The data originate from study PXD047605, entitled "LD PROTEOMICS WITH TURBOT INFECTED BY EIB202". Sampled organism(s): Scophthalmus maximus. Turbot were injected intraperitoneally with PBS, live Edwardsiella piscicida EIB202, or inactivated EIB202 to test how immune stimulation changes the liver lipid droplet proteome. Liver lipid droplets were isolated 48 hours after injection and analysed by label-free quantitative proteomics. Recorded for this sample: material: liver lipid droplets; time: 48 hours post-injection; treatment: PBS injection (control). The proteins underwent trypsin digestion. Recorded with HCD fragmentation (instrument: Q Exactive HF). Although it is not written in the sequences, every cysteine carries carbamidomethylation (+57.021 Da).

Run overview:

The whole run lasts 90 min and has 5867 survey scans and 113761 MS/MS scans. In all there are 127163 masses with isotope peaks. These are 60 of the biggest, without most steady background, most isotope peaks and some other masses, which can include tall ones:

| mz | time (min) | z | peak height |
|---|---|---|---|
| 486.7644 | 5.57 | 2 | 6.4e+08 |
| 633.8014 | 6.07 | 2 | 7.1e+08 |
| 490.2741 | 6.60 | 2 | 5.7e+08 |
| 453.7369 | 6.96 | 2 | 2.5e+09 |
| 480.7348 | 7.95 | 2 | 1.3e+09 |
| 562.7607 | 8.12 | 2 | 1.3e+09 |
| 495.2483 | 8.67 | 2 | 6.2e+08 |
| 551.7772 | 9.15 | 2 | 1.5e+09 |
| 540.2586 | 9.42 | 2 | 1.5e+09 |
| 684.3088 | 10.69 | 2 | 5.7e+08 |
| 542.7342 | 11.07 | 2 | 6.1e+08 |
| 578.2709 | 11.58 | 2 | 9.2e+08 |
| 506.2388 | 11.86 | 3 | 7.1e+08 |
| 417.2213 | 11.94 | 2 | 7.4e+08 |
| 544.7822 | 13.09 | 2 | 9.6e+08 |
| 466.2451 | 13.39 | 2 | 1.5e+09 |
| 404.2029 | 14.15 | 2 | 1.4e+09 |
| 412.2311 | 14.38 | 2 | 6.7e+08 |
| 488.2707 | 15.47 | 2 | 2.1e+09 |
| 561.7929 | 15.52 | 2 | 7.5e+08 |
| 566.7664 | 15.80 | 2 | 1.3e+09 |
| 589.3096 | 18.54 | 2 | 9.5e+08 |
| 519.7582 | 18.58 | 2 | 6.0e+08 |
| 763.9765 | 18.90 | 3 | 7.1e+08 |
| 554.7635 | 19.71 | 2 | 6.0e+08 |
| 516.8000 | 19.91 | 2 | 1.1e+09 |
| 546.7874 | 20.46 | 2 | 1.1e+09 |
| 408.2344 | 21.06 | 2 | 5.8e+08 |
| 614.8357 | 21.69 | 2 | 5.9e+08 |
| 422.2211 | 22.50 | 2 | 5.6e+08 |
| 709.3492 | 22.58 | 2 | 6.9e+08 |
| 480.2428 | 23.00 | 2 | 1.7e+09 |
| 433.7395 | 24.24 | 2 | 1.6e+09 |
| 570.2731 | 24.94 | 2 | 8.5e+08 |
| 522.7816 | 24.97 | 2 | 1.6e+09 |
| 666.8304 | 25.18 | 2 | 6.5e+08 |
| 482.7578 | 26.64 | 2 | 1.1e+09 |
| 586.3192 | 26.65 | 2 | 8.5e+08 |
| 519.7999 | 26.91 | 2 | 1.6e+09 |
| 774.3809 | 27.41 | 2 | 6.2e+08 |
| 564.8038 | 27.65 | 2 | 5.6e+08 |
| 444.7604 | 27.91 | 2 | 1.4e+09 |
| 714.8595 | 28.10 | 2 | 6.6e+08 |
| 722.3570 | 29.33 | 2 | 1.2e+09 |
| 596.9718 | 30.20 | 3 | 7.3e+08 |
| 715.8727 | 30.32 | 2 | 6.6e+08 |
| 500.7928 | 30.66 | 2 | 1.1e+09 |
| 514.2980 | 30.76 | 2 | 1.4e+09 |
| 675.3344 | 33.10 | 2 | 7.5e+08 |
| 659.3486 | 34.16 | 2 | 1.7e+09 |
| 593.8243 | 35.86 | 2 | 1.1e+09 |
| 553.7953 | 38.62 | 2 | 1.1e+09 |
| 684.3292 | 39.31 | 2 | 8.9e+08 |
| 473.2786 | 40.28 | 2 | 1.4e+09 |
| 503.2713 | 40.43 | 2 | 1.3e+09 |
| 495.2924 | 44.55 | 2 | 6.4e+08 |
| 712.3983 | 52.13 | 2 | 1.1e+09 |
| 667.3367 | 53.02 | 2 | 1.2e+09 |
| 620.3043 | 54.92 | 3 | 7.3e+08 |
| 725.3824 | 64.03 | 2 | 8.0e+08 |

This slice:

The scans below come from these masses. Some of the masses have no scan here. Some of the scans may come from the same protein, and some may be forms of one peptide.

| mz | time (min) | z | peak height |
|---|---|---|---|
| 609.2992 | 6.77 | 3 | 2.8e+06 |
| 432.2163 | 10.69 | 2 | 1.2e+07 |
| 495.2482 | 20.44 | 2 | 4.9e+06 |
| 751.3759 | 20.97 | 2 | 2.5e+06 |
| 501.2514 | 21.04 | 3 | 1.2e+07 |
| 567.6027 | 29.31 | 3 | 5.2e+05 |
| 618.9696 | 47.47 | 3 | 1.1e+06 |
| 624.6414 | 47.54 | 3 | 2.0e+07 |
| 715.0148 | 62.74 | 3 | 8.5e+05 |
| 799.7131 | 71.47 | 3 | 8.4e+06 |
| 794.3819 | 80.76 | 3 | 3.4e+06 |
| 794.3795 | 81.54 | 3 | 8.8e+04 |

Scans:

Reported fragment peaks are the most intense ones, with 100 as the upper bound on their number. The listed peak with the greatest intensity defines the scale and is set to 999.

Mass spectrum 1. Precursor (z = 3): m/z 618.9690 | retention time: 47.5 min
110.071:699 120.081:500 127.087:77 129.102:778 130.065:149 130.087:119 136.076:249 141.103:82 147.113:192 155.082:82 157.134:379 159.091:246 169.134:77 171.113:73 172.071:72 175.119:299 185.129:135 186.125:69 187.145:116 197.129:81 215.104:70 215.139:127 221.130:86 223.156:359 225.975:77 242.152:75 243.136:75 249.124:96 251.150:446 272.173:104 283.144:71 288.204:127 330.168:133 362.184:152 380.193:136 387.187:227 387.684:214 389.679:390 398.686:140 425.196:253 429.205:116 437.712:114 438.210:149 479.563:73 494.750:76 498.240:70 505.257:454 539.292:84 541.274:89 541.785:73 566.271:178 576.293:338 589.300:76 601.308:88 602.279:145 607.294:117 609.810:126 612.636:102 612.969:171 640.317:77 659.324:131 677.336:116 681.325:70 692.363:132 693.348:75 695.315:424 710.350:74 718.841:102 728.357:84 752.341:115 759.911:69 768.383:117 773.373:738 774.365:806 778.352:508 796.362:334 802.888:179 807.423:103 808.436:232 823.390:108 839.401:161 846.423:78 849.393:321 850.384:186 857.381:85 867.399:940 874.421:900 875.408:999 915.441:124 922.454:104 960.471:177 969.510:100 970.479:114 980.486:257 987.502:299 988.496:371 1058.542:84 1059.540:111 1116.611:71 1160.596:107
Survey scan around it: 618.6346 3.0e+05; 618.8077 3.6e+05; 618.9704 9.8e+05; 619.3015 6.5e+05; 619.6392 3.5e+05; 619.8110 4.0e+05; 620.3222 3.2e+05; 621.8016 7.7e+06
Candidate: HLEWETALTN(-nh3)TAGCLR, probability 90%
Source protein: Putative catenin delta-1-like (SMAX5B_019785, A0A2U9BQZ3)
Labelled peaks: immonium H at 110.071; int(AL-CO) at 157.134; immonium W at 159.091; y1 at 175.119; int(AL) at 185.129; int(LT-CO) at 187.145; int(LT-H2O) at 197.129; int(LT) at 215.139; a2 at 223.156; int(LE) at 243.136; b2 at 251.150; y2 at 288.204; y6-H2O²⁺ at 330.168; b3-H2O at 362.184; b3 at 380.193; y7²⁺ at 387.684; b6-H2O²⁺ at 389.679; b6²⁺ at 398.686; b7-H2O²⁺ at 425.196; y8-H2O²⁺ at 429.205; y8²⁺ at 438.210; y9²⁺ at 494.750; y4 at 505.257; b9²⁺ at 541.274; b4 at 566.271; y5 at 576.293; parent-H2O³⁺ at 612.969; y6-H2O at 659.324; y6 at 677.336; b5 at 695.315; y7 at 774.365; b6-H2O at 778.352; b6 at 796.362; a7 at 839.401; b7-H2O at 849.393; b7 at 867.399; y8 at 875.408; y9-H2O at 970.479; b8 at 980.486; y9 at 988.496; y10 at 1059.540

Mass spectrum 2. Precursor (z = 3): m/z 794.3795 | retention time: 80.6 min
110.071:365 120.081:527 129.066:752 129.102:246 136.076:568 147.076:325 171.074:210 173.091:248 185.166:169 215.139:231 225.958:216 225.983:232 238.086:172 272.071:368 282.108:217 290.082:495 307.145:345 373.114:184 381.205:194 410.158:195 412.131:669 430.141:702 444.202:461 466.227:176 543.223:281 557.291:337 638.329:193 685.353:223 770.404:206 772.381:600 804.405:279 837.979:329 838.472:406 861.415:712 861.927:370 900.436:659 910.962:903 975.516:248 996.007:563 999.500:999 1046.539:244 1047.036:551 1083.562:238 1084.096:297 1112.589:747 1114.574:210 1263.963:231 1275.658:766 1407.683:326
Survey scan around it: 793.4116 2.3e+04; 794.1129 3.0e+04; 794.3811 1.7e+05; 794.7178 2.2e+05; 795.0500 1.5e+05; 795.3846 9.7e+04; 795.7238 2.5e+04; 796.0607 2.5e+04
Candidate: ECTGLVDSLMYIVQSQIHCK, probability 99%
Source protein: Putative catenin delta-1-like (SMAX5B_019785, A0A2U9BQZ3)
Labelled peaks: immonium H at 110.071; y1-H2O at 129.102; immonium Y at 136.076; b2-H2O at 272.071; b2 at 290.082; y2 at 307.145; b3-H2O at 373.114; b4-H2O at 430.141; y3 at 444.202; b5-H2O at 543.223; y4 at 557.291; y10²⁺ at 638.329; y5 at 685.353; y6 at 772.381; y14²⁺ at 861.415; y7 at 900.436; y15²⁺ at 910.962; y17²⁺ at 996.007; y8 at 999.500; y18²⁺ at 1046.539; y18²⁺ 13C at 1047.036; y9 at 1112.589; y10 at 1275.658

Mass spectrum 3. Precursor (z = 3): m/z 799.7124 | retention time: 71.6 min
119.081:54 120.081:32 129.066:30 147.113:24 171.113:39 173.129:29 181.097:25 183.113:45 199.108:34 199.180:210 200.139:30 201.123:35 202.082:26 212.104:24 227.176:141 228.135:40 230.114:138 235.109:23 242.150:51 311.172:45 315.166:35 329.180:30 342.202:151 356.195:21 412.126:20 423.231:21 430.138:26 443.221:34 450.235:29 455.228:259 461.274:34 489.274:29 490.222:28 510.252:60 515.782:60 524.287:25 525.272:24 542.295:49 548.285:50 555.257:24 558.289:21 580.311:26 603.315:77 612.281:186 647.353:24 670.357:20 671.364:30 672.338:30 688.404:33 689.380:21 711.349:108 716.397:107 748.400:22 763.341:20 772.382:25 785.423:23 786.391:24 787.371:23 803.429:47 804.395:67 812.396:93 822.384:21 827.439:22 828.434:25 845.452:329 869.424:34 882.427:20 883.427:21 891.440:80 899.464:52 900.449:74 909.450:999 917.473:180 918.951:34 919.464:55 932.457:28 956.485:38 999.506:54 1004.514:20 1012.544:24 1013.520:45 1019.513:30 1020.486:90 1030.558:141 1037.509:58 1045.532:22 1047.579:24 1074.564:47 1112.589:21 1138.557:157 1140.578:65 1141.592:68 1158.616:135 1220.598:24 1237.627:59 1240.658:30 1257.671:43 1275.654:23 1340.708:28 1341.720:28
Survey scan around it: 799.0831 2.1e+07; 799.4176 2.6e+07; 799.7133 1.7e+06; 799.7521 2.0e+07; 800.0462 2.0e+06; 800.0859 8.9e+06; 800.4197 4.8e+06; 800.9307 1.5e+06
Compared with scan 2, this peptide measures about 16.00 Da heavier. Shared peaks include scan 2's y6, y7, y8, y9 and y10. Moved by the same mass, divided by the ion's charge: that scan's y14²⁺ to 869.424, y15²⁺ to 918.951.
Candidate: ECTGLVDSLM(ox)YIVQSQIHCK, probability 90%
Source protein: Putative catenin delta-1-like (SMAX5B_019785, A0A2U9BQZ3)
Labelled peaks: y1 at 147.113; b4-H2O at 430.138; y9-NH3²⁺ at 548.285; y6 at 772.382; y14²⁺ at 869.424; y7-H2O at 882.427; y7-H2O 13C at 883.427; y7 at 900.449; y15²⁺ at 918.951; y8 at 999.506; y18-H2O²⁺ at 1045.532; y9 at 1112.589; y10 at 1275.654
Probably co-isolated: LLDFGGLSNLQVTQPTVGM(ox)NFK (3+, m/z 799.08): b2 at 227.176; b3 at 342.202; b4 at 489.274; b6 at 603.315; y5 at 612.281; y6 at 711.349; b7 at 716.397; b8 at 803.429; y7 at 812.396; y8 at 909.450; b9 at 917.473; b10 at 1030.558; y9 at 1037.509; y10 at 1138.557; b11 at 1158.616; y11 at 1237.627

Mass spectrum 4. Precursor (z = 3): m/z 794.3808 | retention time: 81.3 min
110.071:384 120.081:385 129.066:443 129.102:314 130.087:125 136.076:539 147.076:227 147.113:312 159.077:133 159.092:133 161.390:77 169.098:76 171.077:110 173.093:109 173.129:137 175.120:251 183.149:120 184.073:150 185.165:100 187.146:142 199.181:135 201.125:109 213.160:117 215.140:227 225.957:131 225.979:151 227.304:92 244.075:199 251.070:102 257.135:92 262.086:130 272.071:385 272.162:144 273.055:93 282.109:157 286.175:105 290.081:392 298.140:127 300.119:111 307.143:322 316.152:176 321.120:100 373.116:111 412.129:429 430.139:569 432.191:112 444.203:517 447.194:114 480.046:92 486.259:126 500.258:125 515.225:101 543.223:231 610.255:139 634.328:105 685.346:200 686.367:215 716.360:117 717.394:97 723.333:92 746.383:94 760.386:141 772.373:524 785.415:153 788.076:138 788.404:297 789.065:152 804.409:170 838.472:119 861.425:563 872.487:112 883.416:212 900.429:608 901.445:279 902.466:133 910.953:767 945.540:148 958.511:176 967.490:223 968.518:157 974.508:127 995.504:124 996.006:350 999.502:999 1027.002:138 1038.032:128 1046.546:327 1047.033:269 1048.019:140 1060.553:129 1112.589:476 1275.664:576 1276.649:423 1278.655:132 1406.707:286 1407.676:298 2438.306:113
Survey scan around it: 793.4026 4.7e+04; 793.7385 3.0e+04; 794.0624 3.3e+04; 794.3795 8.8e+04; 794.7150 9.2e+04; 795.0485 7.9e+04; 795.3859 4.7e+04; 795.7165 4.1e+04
Same precursor as scan 2. Shared peaks include scan 2's y7, y8, y9, y10, y14²⁺, y15²⁺, y17²⁺ and y18²⁺.
Candidate: ECTGLVDSLMYIVQSQIHCK, probability 99%
Source protein: Putative catenin delta-1-like (SMAX5B_019785, A0A2U9BQZ3)
Labelled peaks: immonium H at 110.071; y1-H2O at 129.102; y1-NH3 at 130.087; immonium Y at 136.076; y1 at 147.113; int(TG) at 159.077; int(SL-CO) at 173.129; int(LV-CO) at 185.165; int(SL) at 201.125; int(LV) at 213.160; a2 at 262.086; b2-H2O at 272.071; int(TGL) at 272.162; b2 at 290.081; int(DSL-H2O) at 298.140; y2 at 307.143; int(DSL) at 316.152; b3-H2O at 373.116; b4-H2O at 430.139; int(CTGL) at 432.191; y3 at 444.203; int(DSLM) at 447.194; y8²⁺ at 500.258; b5-H2O at 543.223; y5 at 685.346; y12²⁺ at 760.386; y6 at 772.373; y14²⁺ at 861.425; y7-NH3 at 883.416; y7 at 900.429; y15²⁺ at 910.953; y16-H2O²⁺ at 958.511; y16²⁺ at 967.490; y17²⁺ at 996.006; y8 at 999.502; y18-NH3²⁺ at 1038.032; y18²⁺ at 1046.546; y9 at 1112.589; y10 at 1275.664; y11 at 1406.707

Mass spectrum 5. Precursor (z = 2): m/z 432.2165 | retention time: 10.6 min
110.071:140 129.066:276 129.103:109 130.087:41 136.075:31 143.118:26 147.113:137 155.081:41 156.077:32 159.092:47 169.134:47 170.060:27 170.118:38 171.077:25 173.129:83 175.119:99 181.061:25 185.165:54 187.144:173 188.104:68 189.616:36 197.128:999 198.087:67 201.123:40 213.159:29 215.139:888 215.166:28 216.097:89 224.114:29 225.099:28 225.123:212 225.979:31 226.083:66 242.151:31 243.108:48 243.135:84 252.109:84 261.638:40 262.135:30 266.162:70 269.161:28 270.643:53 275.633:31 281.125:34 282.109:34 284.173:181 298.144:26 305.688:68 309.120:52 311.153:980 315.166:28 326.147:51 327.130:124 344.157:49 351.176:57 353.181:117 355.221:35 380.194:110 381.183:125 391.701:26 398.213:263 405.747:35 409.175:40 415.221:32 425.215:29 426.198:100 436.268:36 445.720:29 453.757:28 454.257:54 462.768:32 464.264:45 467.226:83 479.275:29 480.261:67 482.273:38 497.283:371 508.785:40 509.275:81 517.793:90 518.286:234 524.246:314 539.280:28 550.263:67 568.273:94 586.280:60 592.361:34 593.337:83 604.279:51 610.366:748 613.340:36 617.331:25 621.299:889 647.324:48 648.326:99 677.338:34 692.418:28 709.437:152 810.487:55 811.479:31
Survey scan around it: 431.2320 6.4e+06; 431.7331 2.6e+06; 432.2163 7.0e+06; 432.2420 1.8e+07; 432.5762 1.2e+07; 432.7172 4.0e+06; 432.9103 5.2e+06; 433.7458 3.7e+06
Candidate: none found
A peptide near this m/z would explain some peaks: EIQNTVIVNHK (3+, m/z 432.24): y1 at 147.113; b2 at 243.135; y2 at 284.173; y3 at 398.213; y4 at 497.283; b5 at 586.280; y5 at 610.366; y6 at 709.437; y7 at 810.487

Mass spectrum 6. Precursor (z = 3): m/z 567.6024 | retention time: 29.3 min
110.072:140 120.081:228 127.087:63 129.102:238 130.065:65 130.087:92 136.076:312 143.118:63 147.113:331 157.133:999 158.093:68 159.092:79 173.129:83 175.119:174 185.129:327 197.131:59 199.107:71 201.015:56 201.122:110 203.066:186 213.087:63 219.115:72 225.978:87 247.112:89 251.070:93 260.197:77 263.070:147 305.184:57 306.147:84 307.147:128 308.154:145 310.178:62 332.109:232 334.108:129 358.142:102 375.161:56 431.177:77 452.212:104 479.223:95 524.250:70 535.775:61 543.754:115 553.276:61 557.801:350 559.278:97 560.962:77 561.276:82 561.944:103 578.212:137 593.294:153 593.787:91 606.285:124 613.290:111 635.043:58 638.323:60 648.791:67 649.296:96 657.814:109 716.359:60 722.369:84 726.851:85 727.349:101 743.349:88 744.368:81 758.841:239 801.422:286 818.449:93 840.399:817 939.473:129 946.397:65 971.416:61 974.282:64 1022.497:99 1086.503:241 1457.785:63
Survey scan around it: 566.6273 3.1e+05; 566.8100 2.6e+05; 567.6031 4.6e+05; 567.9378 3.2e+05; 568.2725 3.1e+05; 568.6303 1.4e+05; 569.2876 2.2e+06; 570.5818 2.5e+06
Candidate: ALSDEVM(ox)VPHSGWEK, probability 99%
Source protein: Putative catenin delta-1-like (SMAX5B_019785, A0A2U9BQZ3)
Labelled peaks: immonium H at 110.072; y1-H2O at 129.102; y1-NH3 at 130.087; y1 at 147.113; a2 at 157.133; immonium W at 159.092; b2 at 185.129; int(SDE) at 332.109; int(SDEV) at 431.177; y9²⁺ at 543.754; y10²⁺ at 593.294; y5 at 606.285; y11-NH3²⁺ at 649.296; y11²⁺ at 657.814; y6 at 743.349; y13²⁺ at 758.841; y7 at 840.399; y8 at 939.473; y9 at 1086.503

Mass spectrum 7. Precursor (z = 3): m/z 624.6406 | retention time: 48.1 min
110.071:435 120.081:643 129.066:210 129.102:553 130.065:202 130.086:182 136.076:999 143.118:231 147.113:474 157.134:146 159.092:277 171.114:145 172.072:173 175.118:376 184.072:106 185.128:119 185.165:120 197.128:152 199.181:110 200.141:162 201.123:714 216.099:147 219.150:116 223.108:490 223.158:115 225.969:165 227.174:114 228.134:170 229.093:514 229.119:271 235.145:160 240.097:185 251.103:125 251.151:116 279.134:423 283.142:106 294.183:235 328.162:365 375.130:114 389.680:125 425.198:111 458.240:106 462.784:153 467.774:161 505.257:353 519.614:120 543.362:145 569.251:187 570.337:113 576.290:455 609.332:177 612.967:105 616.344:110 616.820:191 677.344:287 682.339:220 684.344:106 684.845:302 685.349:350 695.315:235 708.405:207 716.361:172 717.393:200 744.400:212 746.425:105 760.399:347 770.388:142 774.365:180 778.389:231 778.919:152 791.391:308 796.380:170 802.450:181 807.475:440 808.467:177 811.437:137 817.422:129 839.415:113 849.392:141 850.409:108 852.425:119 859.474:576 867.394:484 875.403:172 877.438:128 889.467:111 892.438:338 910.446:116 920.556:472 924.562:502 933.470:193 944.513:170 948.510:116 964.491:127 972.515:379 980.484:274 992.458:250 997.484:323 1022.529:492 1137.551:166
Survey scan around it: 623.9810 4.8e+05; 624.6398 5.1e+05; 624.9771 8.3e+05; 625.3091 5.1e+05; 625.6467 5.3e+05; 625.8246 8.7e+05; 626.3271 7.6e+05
Relative to scan 1, this peptide measures about 17.01 Da heavier. The peaks in common include that scan's b2, b5, b7, b8, y1, y4, y5 and y6. Shifted by that mass: that scan's y7 to 791.391, y8 to 892.438.
Candidate: HLEWETALTNTAGCLR, probability 99%
Source protein: Putative catenin delta-1-like (SMAX5B_019785, A0A2U9BQZ3)
Labelled peaks: immonium H at 110.071; immonium W at 159.092; y1 at 175.118; a2 at 223.158; b2 at 251.151; b6-H2O²⁺ at 389.680; b7-H2O²⁺ at 425.198; y4 at 505.257; y5 at 576.290; y6 at 677.344; b12²⁺ at 684.344; b5 at 695.315; y7-NH3 at 774.365; y7 at 791.391; b15²⁺ at 849.392; b7 at 867.394; y8-NH3 at 875.403; y8 at 892.438; b8 at 980.484

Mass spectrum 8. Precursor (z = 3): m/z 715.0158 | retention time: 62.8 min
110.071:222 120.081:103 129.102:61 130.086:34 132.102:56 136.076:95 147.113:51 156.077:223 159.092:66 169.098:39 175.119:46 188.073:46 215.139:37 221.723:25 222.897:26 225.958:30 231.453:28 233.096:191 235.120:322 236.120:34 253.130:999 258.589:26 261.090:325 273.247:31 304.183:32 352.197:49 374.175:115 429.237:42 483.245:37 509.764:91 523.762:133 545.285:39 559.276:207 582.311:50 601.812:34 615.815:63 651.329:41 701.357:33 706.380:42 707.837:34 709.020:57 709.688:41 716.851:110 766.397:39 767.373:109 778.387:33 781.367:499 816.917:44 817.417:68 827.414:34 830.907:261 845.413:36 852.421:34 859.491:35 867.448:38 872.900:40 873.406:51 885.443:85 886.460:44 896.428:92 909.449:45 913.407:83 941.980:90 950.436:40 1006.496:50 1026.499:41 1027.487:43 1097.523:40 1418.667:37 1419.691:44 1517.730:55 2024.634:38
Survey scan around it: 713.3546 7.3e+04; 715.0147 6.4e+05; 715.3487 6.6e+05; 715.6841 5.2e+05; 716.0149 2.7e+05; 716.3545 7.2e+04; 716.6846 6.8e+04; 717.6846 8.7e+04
Candidate: MEIVDHALHALSDEVMVPH, probability 99%
Source protein: Putative catenin delta-1-like (SMAX5B_019785, A0A2U9BQZ3)
Labelled peaks: immonium H at 110.071; y1 at 156.077; a2 at 233.096; y2-H2O at 235.120; y2 at 253.130; b2 at 261.090; y3 at 352.197; b3 at 374.175; y4 at 483.245; b9²⁺ at 523.762; b10²⁺ at 559.276; y5 at 582.311; b11²⁺ at 615.815; b13-H2O²⁺ at 707.837; parent-H2O³⁺ at 709.020; b13²⁺ at 716.851; y14²⁺ at 778.387; b14²⁺ at 781.367; b15²⁺ at 830.907; y16²⁺ at 885.443; b16²⁺ at 896.428; b8 at 909.449; y8 at 913.407; y17²⁺ at 941.980; y18²⁺ at 1006.496; y9 at 1026.499; y10 at 1097.523

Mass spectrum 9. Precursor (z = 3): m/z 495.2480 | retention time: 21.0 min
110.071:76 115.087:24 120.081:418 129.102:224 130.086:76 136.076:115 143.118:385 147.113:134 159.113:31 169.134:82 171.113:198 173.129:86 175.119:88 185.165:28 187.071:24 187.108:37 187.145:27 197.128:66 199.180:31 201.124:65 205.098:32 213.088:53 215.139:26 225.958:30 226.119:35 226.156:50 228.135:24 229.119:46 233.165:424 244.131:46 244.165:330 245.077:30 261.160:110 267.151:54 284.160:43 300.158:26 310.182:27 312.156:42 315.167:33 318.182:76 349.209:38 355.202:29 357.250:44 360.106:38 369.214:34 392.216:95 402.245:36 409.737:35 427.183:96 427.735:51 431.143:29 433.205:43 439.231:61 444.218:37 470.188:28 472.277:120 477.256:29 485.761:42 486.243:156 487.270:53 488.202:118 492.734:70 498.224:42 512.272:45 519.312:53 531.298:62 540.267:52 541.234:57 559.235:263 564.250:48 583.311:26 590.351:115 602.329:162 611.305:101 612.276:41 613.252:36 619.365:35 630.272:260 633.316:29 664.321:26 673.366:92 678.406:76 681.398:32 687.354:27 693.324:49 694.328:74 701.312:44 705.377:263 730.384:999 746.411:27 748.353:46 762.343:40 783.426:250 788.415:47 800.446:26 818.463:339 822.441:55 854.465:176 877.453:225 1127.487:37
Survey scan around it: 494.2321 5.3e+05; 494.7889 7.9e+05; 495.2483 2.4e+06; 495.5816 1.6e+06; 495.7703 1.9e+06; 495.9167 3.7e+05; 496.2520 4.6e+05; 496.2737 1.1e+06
Candidate: KDEDAAADT(-h2o)IDIPK, probability 55%; KDEDAAAD(-h2o)TIDIPK, probability 30%
The peaks do not settle the modification site.
Source protein: Putative catenin delta-1-like (SMAX5B_019785, A0A2U9BQZ3)
Labelled peaks (best match): y1-H2O at 129.102; y1-NH3 at 130.086; y1 at 147.113; b2-H2O at 226.119; y2-H2O at 226.156; b2 at 244.131; y2 at 244.165; int(DT(-h2o)I) at 312.156; y3 at 357.250; int(DED) at 360.106; y7²⁺ at 392.216; int(DT(-h2o)ID) at 427.183; y8²⁺ at 427.735; int(DEDA) at 431.143; b4-H2O at 470.188; y4 at 472.277; b4 at 488.202; b10-NH3²⁺ at 498.224; b5 at 559.235; b11²⁺ at 564.250; b12-NH3²⁺ at 612.276; b6-NH3 at 613.252; b6 at 630.272; b7 at 701.312; y7 at 783.426; y8 at 854.465; b11 at 1127.487

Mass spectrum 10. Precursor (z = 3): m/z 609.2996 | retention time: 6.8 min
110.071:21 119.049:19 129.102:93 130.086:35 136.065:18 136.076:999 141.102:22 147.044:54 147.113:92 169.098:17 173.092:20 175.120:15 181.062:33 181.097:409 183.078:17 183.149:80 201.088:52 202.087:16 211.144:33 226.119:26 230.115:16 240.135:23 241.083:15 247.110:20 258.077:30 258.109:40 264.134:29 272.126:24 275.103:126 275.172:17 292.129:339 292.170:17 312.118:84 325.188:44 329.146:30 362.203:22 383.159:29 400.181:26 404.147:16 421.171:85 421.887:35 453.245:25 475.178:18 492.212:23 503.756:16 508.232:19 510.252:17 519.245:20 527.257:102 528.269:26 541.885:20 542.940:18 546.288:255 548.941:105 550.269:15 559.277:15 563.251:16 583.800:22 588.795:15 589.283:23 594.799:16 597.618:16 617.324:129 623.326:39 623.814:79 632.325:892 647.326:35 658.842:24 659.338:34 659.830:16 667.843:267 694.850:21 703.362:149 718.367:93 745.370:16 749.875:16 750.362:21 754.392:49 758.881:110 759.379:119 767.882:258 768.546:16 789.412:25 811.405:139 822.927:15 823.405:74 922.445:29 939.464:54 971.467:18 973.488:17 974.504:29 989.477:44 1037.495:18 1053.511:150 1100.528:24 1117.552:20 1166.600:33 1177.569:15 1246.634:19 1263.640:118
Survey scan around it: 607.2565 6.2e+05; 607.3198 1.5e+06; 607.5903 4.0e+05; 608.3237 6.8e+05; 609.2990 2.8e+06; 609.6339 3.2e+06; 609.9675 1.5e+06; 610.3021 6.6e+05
Candidate: YQEAAPINQGHAPSSQK, probability 99%
Source protein: Putative catenin delta-1-like (SMAX5B_019785, A0A2U9BQZ3)
Labelled peaks: immonium H at 110.071; y1-H2O at 129.102; y1-NH3 at 130.086; immonium Y at 136.076; int(AP-CO) at 141.102; y1 at 147.113; int(AP) at 169.098; y3-NH3²⁺ at 173.092; int(EA-H2O) at 183.078; int(PI-CO) at 183.149; int(EA) at 201.088; int(PI) at 211.144; int(QE-CO) at 230.115; int(AAP) at 240.135; int(QE) at 258.109; a2 at 264.134; int(EAA) at 272.126; b2-NH3 at 275.103; y2 at 275.172; b2 at 292.129; int(PIN) at 325.188; int(QEA) at 329.146; y3 at 362.203; int(QEAA) at 400.181; b3-NH3 at 404.147; b3 at 421.171; int(PINQ) at 453.245; b4-NH3 at 475.178; b4 at 492.212; y10²⁺ at 527.257; y5 at 546.288; b5 at 563.251; y11²⁺ at 583.800; y6 at 617.324; y12-H2O²⁺ at 623.326; y12-NH3²⁺ at 623.814; y12²⁺ at 632.325; int(PINQGH) at 647.326; y13-H2O²⁺ at 658.842; y13-NH3²⁺ at 659.338; y13²⁺ at 667.843; y14-NH3²⁺ at 694.850; y14²⁺ at 703.362; y7 at 754.392; y15-H2O²⁺ at 758.881; y15-H2O²⁺ 13C at 759.379; y15²⁺ at 767.882; y8 at 811.405; y16-NH3²⁺ at 823.405; y9-NH3 at 922.445; y9 at 939.464; y10 at 1053.511; y11 at 1166.600; y12 at 1263.640

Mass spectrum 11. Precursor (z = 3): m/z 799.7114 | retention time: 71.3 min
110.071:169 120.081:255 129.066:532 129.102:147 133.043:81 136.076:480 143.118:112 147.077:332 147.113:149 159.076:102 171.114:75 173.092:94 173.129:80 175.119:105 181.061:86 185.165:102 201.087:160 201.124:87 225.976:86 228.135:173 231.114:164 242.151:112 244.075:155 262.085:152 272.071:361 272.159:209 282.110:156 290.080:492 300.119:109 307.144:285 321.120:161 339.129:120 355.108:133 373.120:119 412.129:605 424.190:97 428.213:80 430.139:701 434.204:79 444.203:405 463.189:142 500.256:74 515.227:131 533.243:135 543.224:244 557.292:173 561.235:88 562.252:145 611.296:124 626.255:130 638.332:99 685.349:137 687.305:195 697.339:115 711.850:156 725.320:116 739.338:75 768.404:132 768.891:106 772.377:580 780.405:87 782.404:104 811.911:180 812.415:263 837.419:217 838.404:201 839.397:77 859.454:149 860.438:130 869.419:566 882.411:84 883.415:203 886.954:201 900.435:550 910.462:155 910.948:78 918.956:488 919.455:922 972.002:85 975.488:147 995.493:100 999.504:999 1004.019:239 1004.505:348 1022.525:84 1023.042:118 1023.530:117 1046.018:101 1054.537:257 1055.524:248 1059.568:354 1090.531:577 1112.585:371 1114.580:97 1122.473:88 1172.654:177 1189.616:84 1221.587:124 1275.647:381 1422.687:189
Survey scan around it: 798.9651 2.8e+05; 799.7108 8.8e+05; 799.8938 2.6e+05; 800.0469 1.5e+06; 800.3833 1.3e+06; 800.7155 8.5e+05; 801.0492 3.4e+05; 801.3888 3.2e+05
Same precursor as scan 3 and at about the same time. Shared peaks include scan 3's y1, y6, y7, y8, y9, y10, y14²⁺ and y15²⁺.
Candidate: ECTGLVDSLM(ox)YIVQSQIHCK, probability 99%
Source protein: Putative catenin delta-1-like (SMAX5B_019785, A0A2U9BQZ3)
Labelled peaks: immonium H at 110.071; y1-H2O at 129.102; immonium C(cam) at 133.043; immonium Y at 136.076; int(GL-CO) at 143.118; y1 at 147.113; int(TG) at 159.076; int(GL) at 171.114; int(SL-CO) at 173.129; int(SL) at 201.124; int(VQ) at 228.135; int(QI) at 242.151; a2 at 262.085; b2-H2O at 272.071; int(TGL) at 272.159; b2 at 290.080; y2 at 307.144; b3-H2O at 373.120; int(LM(ox)Y) at 424.190; b4-H2O at 430.139; y3 at 444.203; int(DSLM(ox)) at 463.189; y8²⁺ at 500.256; a5 at 533.243; b5-H2O at 543.224; y4 at 557.292; b5 at 561.235; y10²⁺ at 638.332; y5 at 685.349; y11²⁺ at 711.850; y12²⁺ at 768.404; y6 at 772.377; y13²⁺ at 811.911; y13²⁺ 13C at 812.415; y14-CH4SO²⁺ at 837.419; y14²⁺ at 869.419; y7-H2O at 882.411; y7-NH3 at 883.415; y15-CH4SO²⁺ at 886.954; y7 at 900.435; y15²⁺ at 918.956; y15²⁺ 13C at 919.455; y17-CH4SO²⁺ at 972.002; y16²⁺ at 975.488; y17-NH3²⁺ at 995.493; y8 at 999.504; y17²⁺ at 1004.019; y18-CH4SO²⁺ at 1022.525; b18²⁺ at 1046.018; y18²⁺ at 1054.537; y9 at 1112.585; b10 at 1122.473; y10 at 1275.647; y11 at 1422.687

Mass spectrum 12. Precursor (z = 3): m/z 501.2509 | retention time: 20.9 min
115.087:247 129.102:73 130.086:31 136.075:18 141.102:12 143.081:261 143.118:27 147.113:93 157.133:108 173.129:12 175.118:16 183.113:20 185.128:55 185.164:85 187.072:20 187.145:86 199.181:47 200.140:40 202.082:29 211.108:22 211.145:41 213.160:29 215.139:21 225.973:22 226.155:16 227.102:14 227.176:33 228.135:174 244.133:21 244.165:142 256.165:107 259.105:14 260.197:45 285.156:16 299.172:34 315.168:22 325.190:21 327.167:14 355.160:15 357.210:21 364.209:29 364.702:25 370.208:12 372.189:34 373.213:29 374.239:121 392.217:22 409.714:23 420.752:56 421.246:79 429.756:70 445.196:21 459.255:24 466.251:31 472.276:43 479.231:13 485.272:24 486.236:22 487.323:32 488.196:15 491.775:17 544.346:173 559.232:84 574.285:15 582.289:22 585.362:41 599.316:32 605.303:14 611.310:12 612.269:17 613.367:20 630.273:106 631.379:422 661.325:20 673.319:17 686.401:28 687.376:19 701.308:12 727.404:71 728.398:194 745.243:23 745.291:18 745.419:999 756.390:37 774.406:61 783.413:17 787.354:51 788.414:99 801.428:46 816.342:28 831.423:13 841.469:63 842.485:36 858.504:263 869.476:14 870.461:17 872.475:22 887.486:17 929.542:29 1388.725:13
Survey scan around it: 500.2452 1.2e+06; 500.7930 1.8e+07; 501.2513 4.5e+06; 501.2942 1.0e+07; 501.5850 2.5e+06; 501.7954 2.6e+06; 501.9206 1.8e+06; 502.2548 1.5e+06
Candidate: KDEDAAADTIDIPK, probability 90%
Source protein: Putative catenin delta-1-like (SMAX5B_019785, A0A2U9BQZ3)
Labelled peaks: y1-H2O at 129.102; y1-NH3 at 130.086; y1 at 147.113; y2-H2O at 226.155; b2-NH3 at 227.102; b2 at 244.133; y2 at 244.165; b3-H2O at 355.160; y7-H2O²⁺ at 392.217; y4 at 472.276; b4 at 488.196; b5 at 559.232; y5 at 585.362; b6-H2O at 612.269; b6 at 630.273; a7 at 673.319; y6 at 686.401; b7 at 701.308; y7-H2O at 783.413; y7 at 801.428; b8 at 816.342; y8 at 872.475
Probably co-isolated: AAINSGINLK (2+, m/z 500.79): b2 at 143.081; b3 at 256.165; y2 at 260.197; b4 at 370.208; y3 at 374.239; y4 at 487.323; y5 at 544.346; y6 at 631.379; y7 at 745.419; y8 at 858.504; y9 at 929.542

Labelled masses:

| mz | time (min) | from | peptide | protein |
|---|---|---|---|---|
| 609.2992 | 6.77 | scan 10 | YQEAAPINQGHAPSSQK | Putative catenin delta-1-like (A0A2U9BQZ3) |
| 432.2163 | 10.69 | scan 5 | unknown | - |
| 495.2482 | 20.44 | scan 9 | KDEDAAADT(-h2o)IDIPK (site uncertain) | Putative catenin delta-1-like (A0A2U9BQZ3) |
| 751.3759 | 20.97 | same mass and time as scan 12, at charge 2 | KDEDAAADTIDIPK | Putative catenin delta-1-like (A0A2U9BQZ3) |
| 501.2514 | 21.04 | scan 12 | KDEDAAADTIDIPK | Putative catenin delta-1-like (A0A2U9BQZ3) |
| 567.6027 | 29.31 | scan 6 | ALSDEVM(ox)VPHSGWEK | Putative catenin delta-1-like (A0A2U9BQZ3) |
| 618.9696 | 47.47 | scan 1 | HLEWETALTN(-nh3)TAGCLR | Putative catenin delta-1-like (A0A2U9BQZ3) |
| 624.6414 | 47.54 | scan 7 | HLEWETALTNTAGCLR | Putative catenin delta-1-like (A0A2U9BQZ3) |
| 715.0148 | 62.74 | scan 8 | MEIVDHALHALSDEVMVPH | Putative catenin delta-1-like (A0A2U9BQZ3) |
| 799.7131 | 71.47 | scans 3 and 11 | ECTGLVDSLM(ox)YIVQSQIHCK | Putative catenin delta-1-like (A0A2U9BQZ3) |
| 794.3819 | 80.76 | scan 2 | ECTGLVDSLMYIVQSQIHCK | Putative catenin delta-1-like (A0A2U9BQZ3) |
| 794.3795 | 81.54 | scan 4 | ECTGLVDSLMYIVQSQIHCK | Putative catenin delta-1-like (A0A2U9BQZ3) |

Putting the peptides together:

- Scans 1, 2, 3, 4, 6, 7, 8, 9, 10, 11 and 12: 6 peptides of Putative catenin delta-1-like (SMAX5B_019785, A0A2U9BQZ3). These scans cover residues 469-492, 508-523, 538-557, 588-604 and 623-636 of its 946 residues.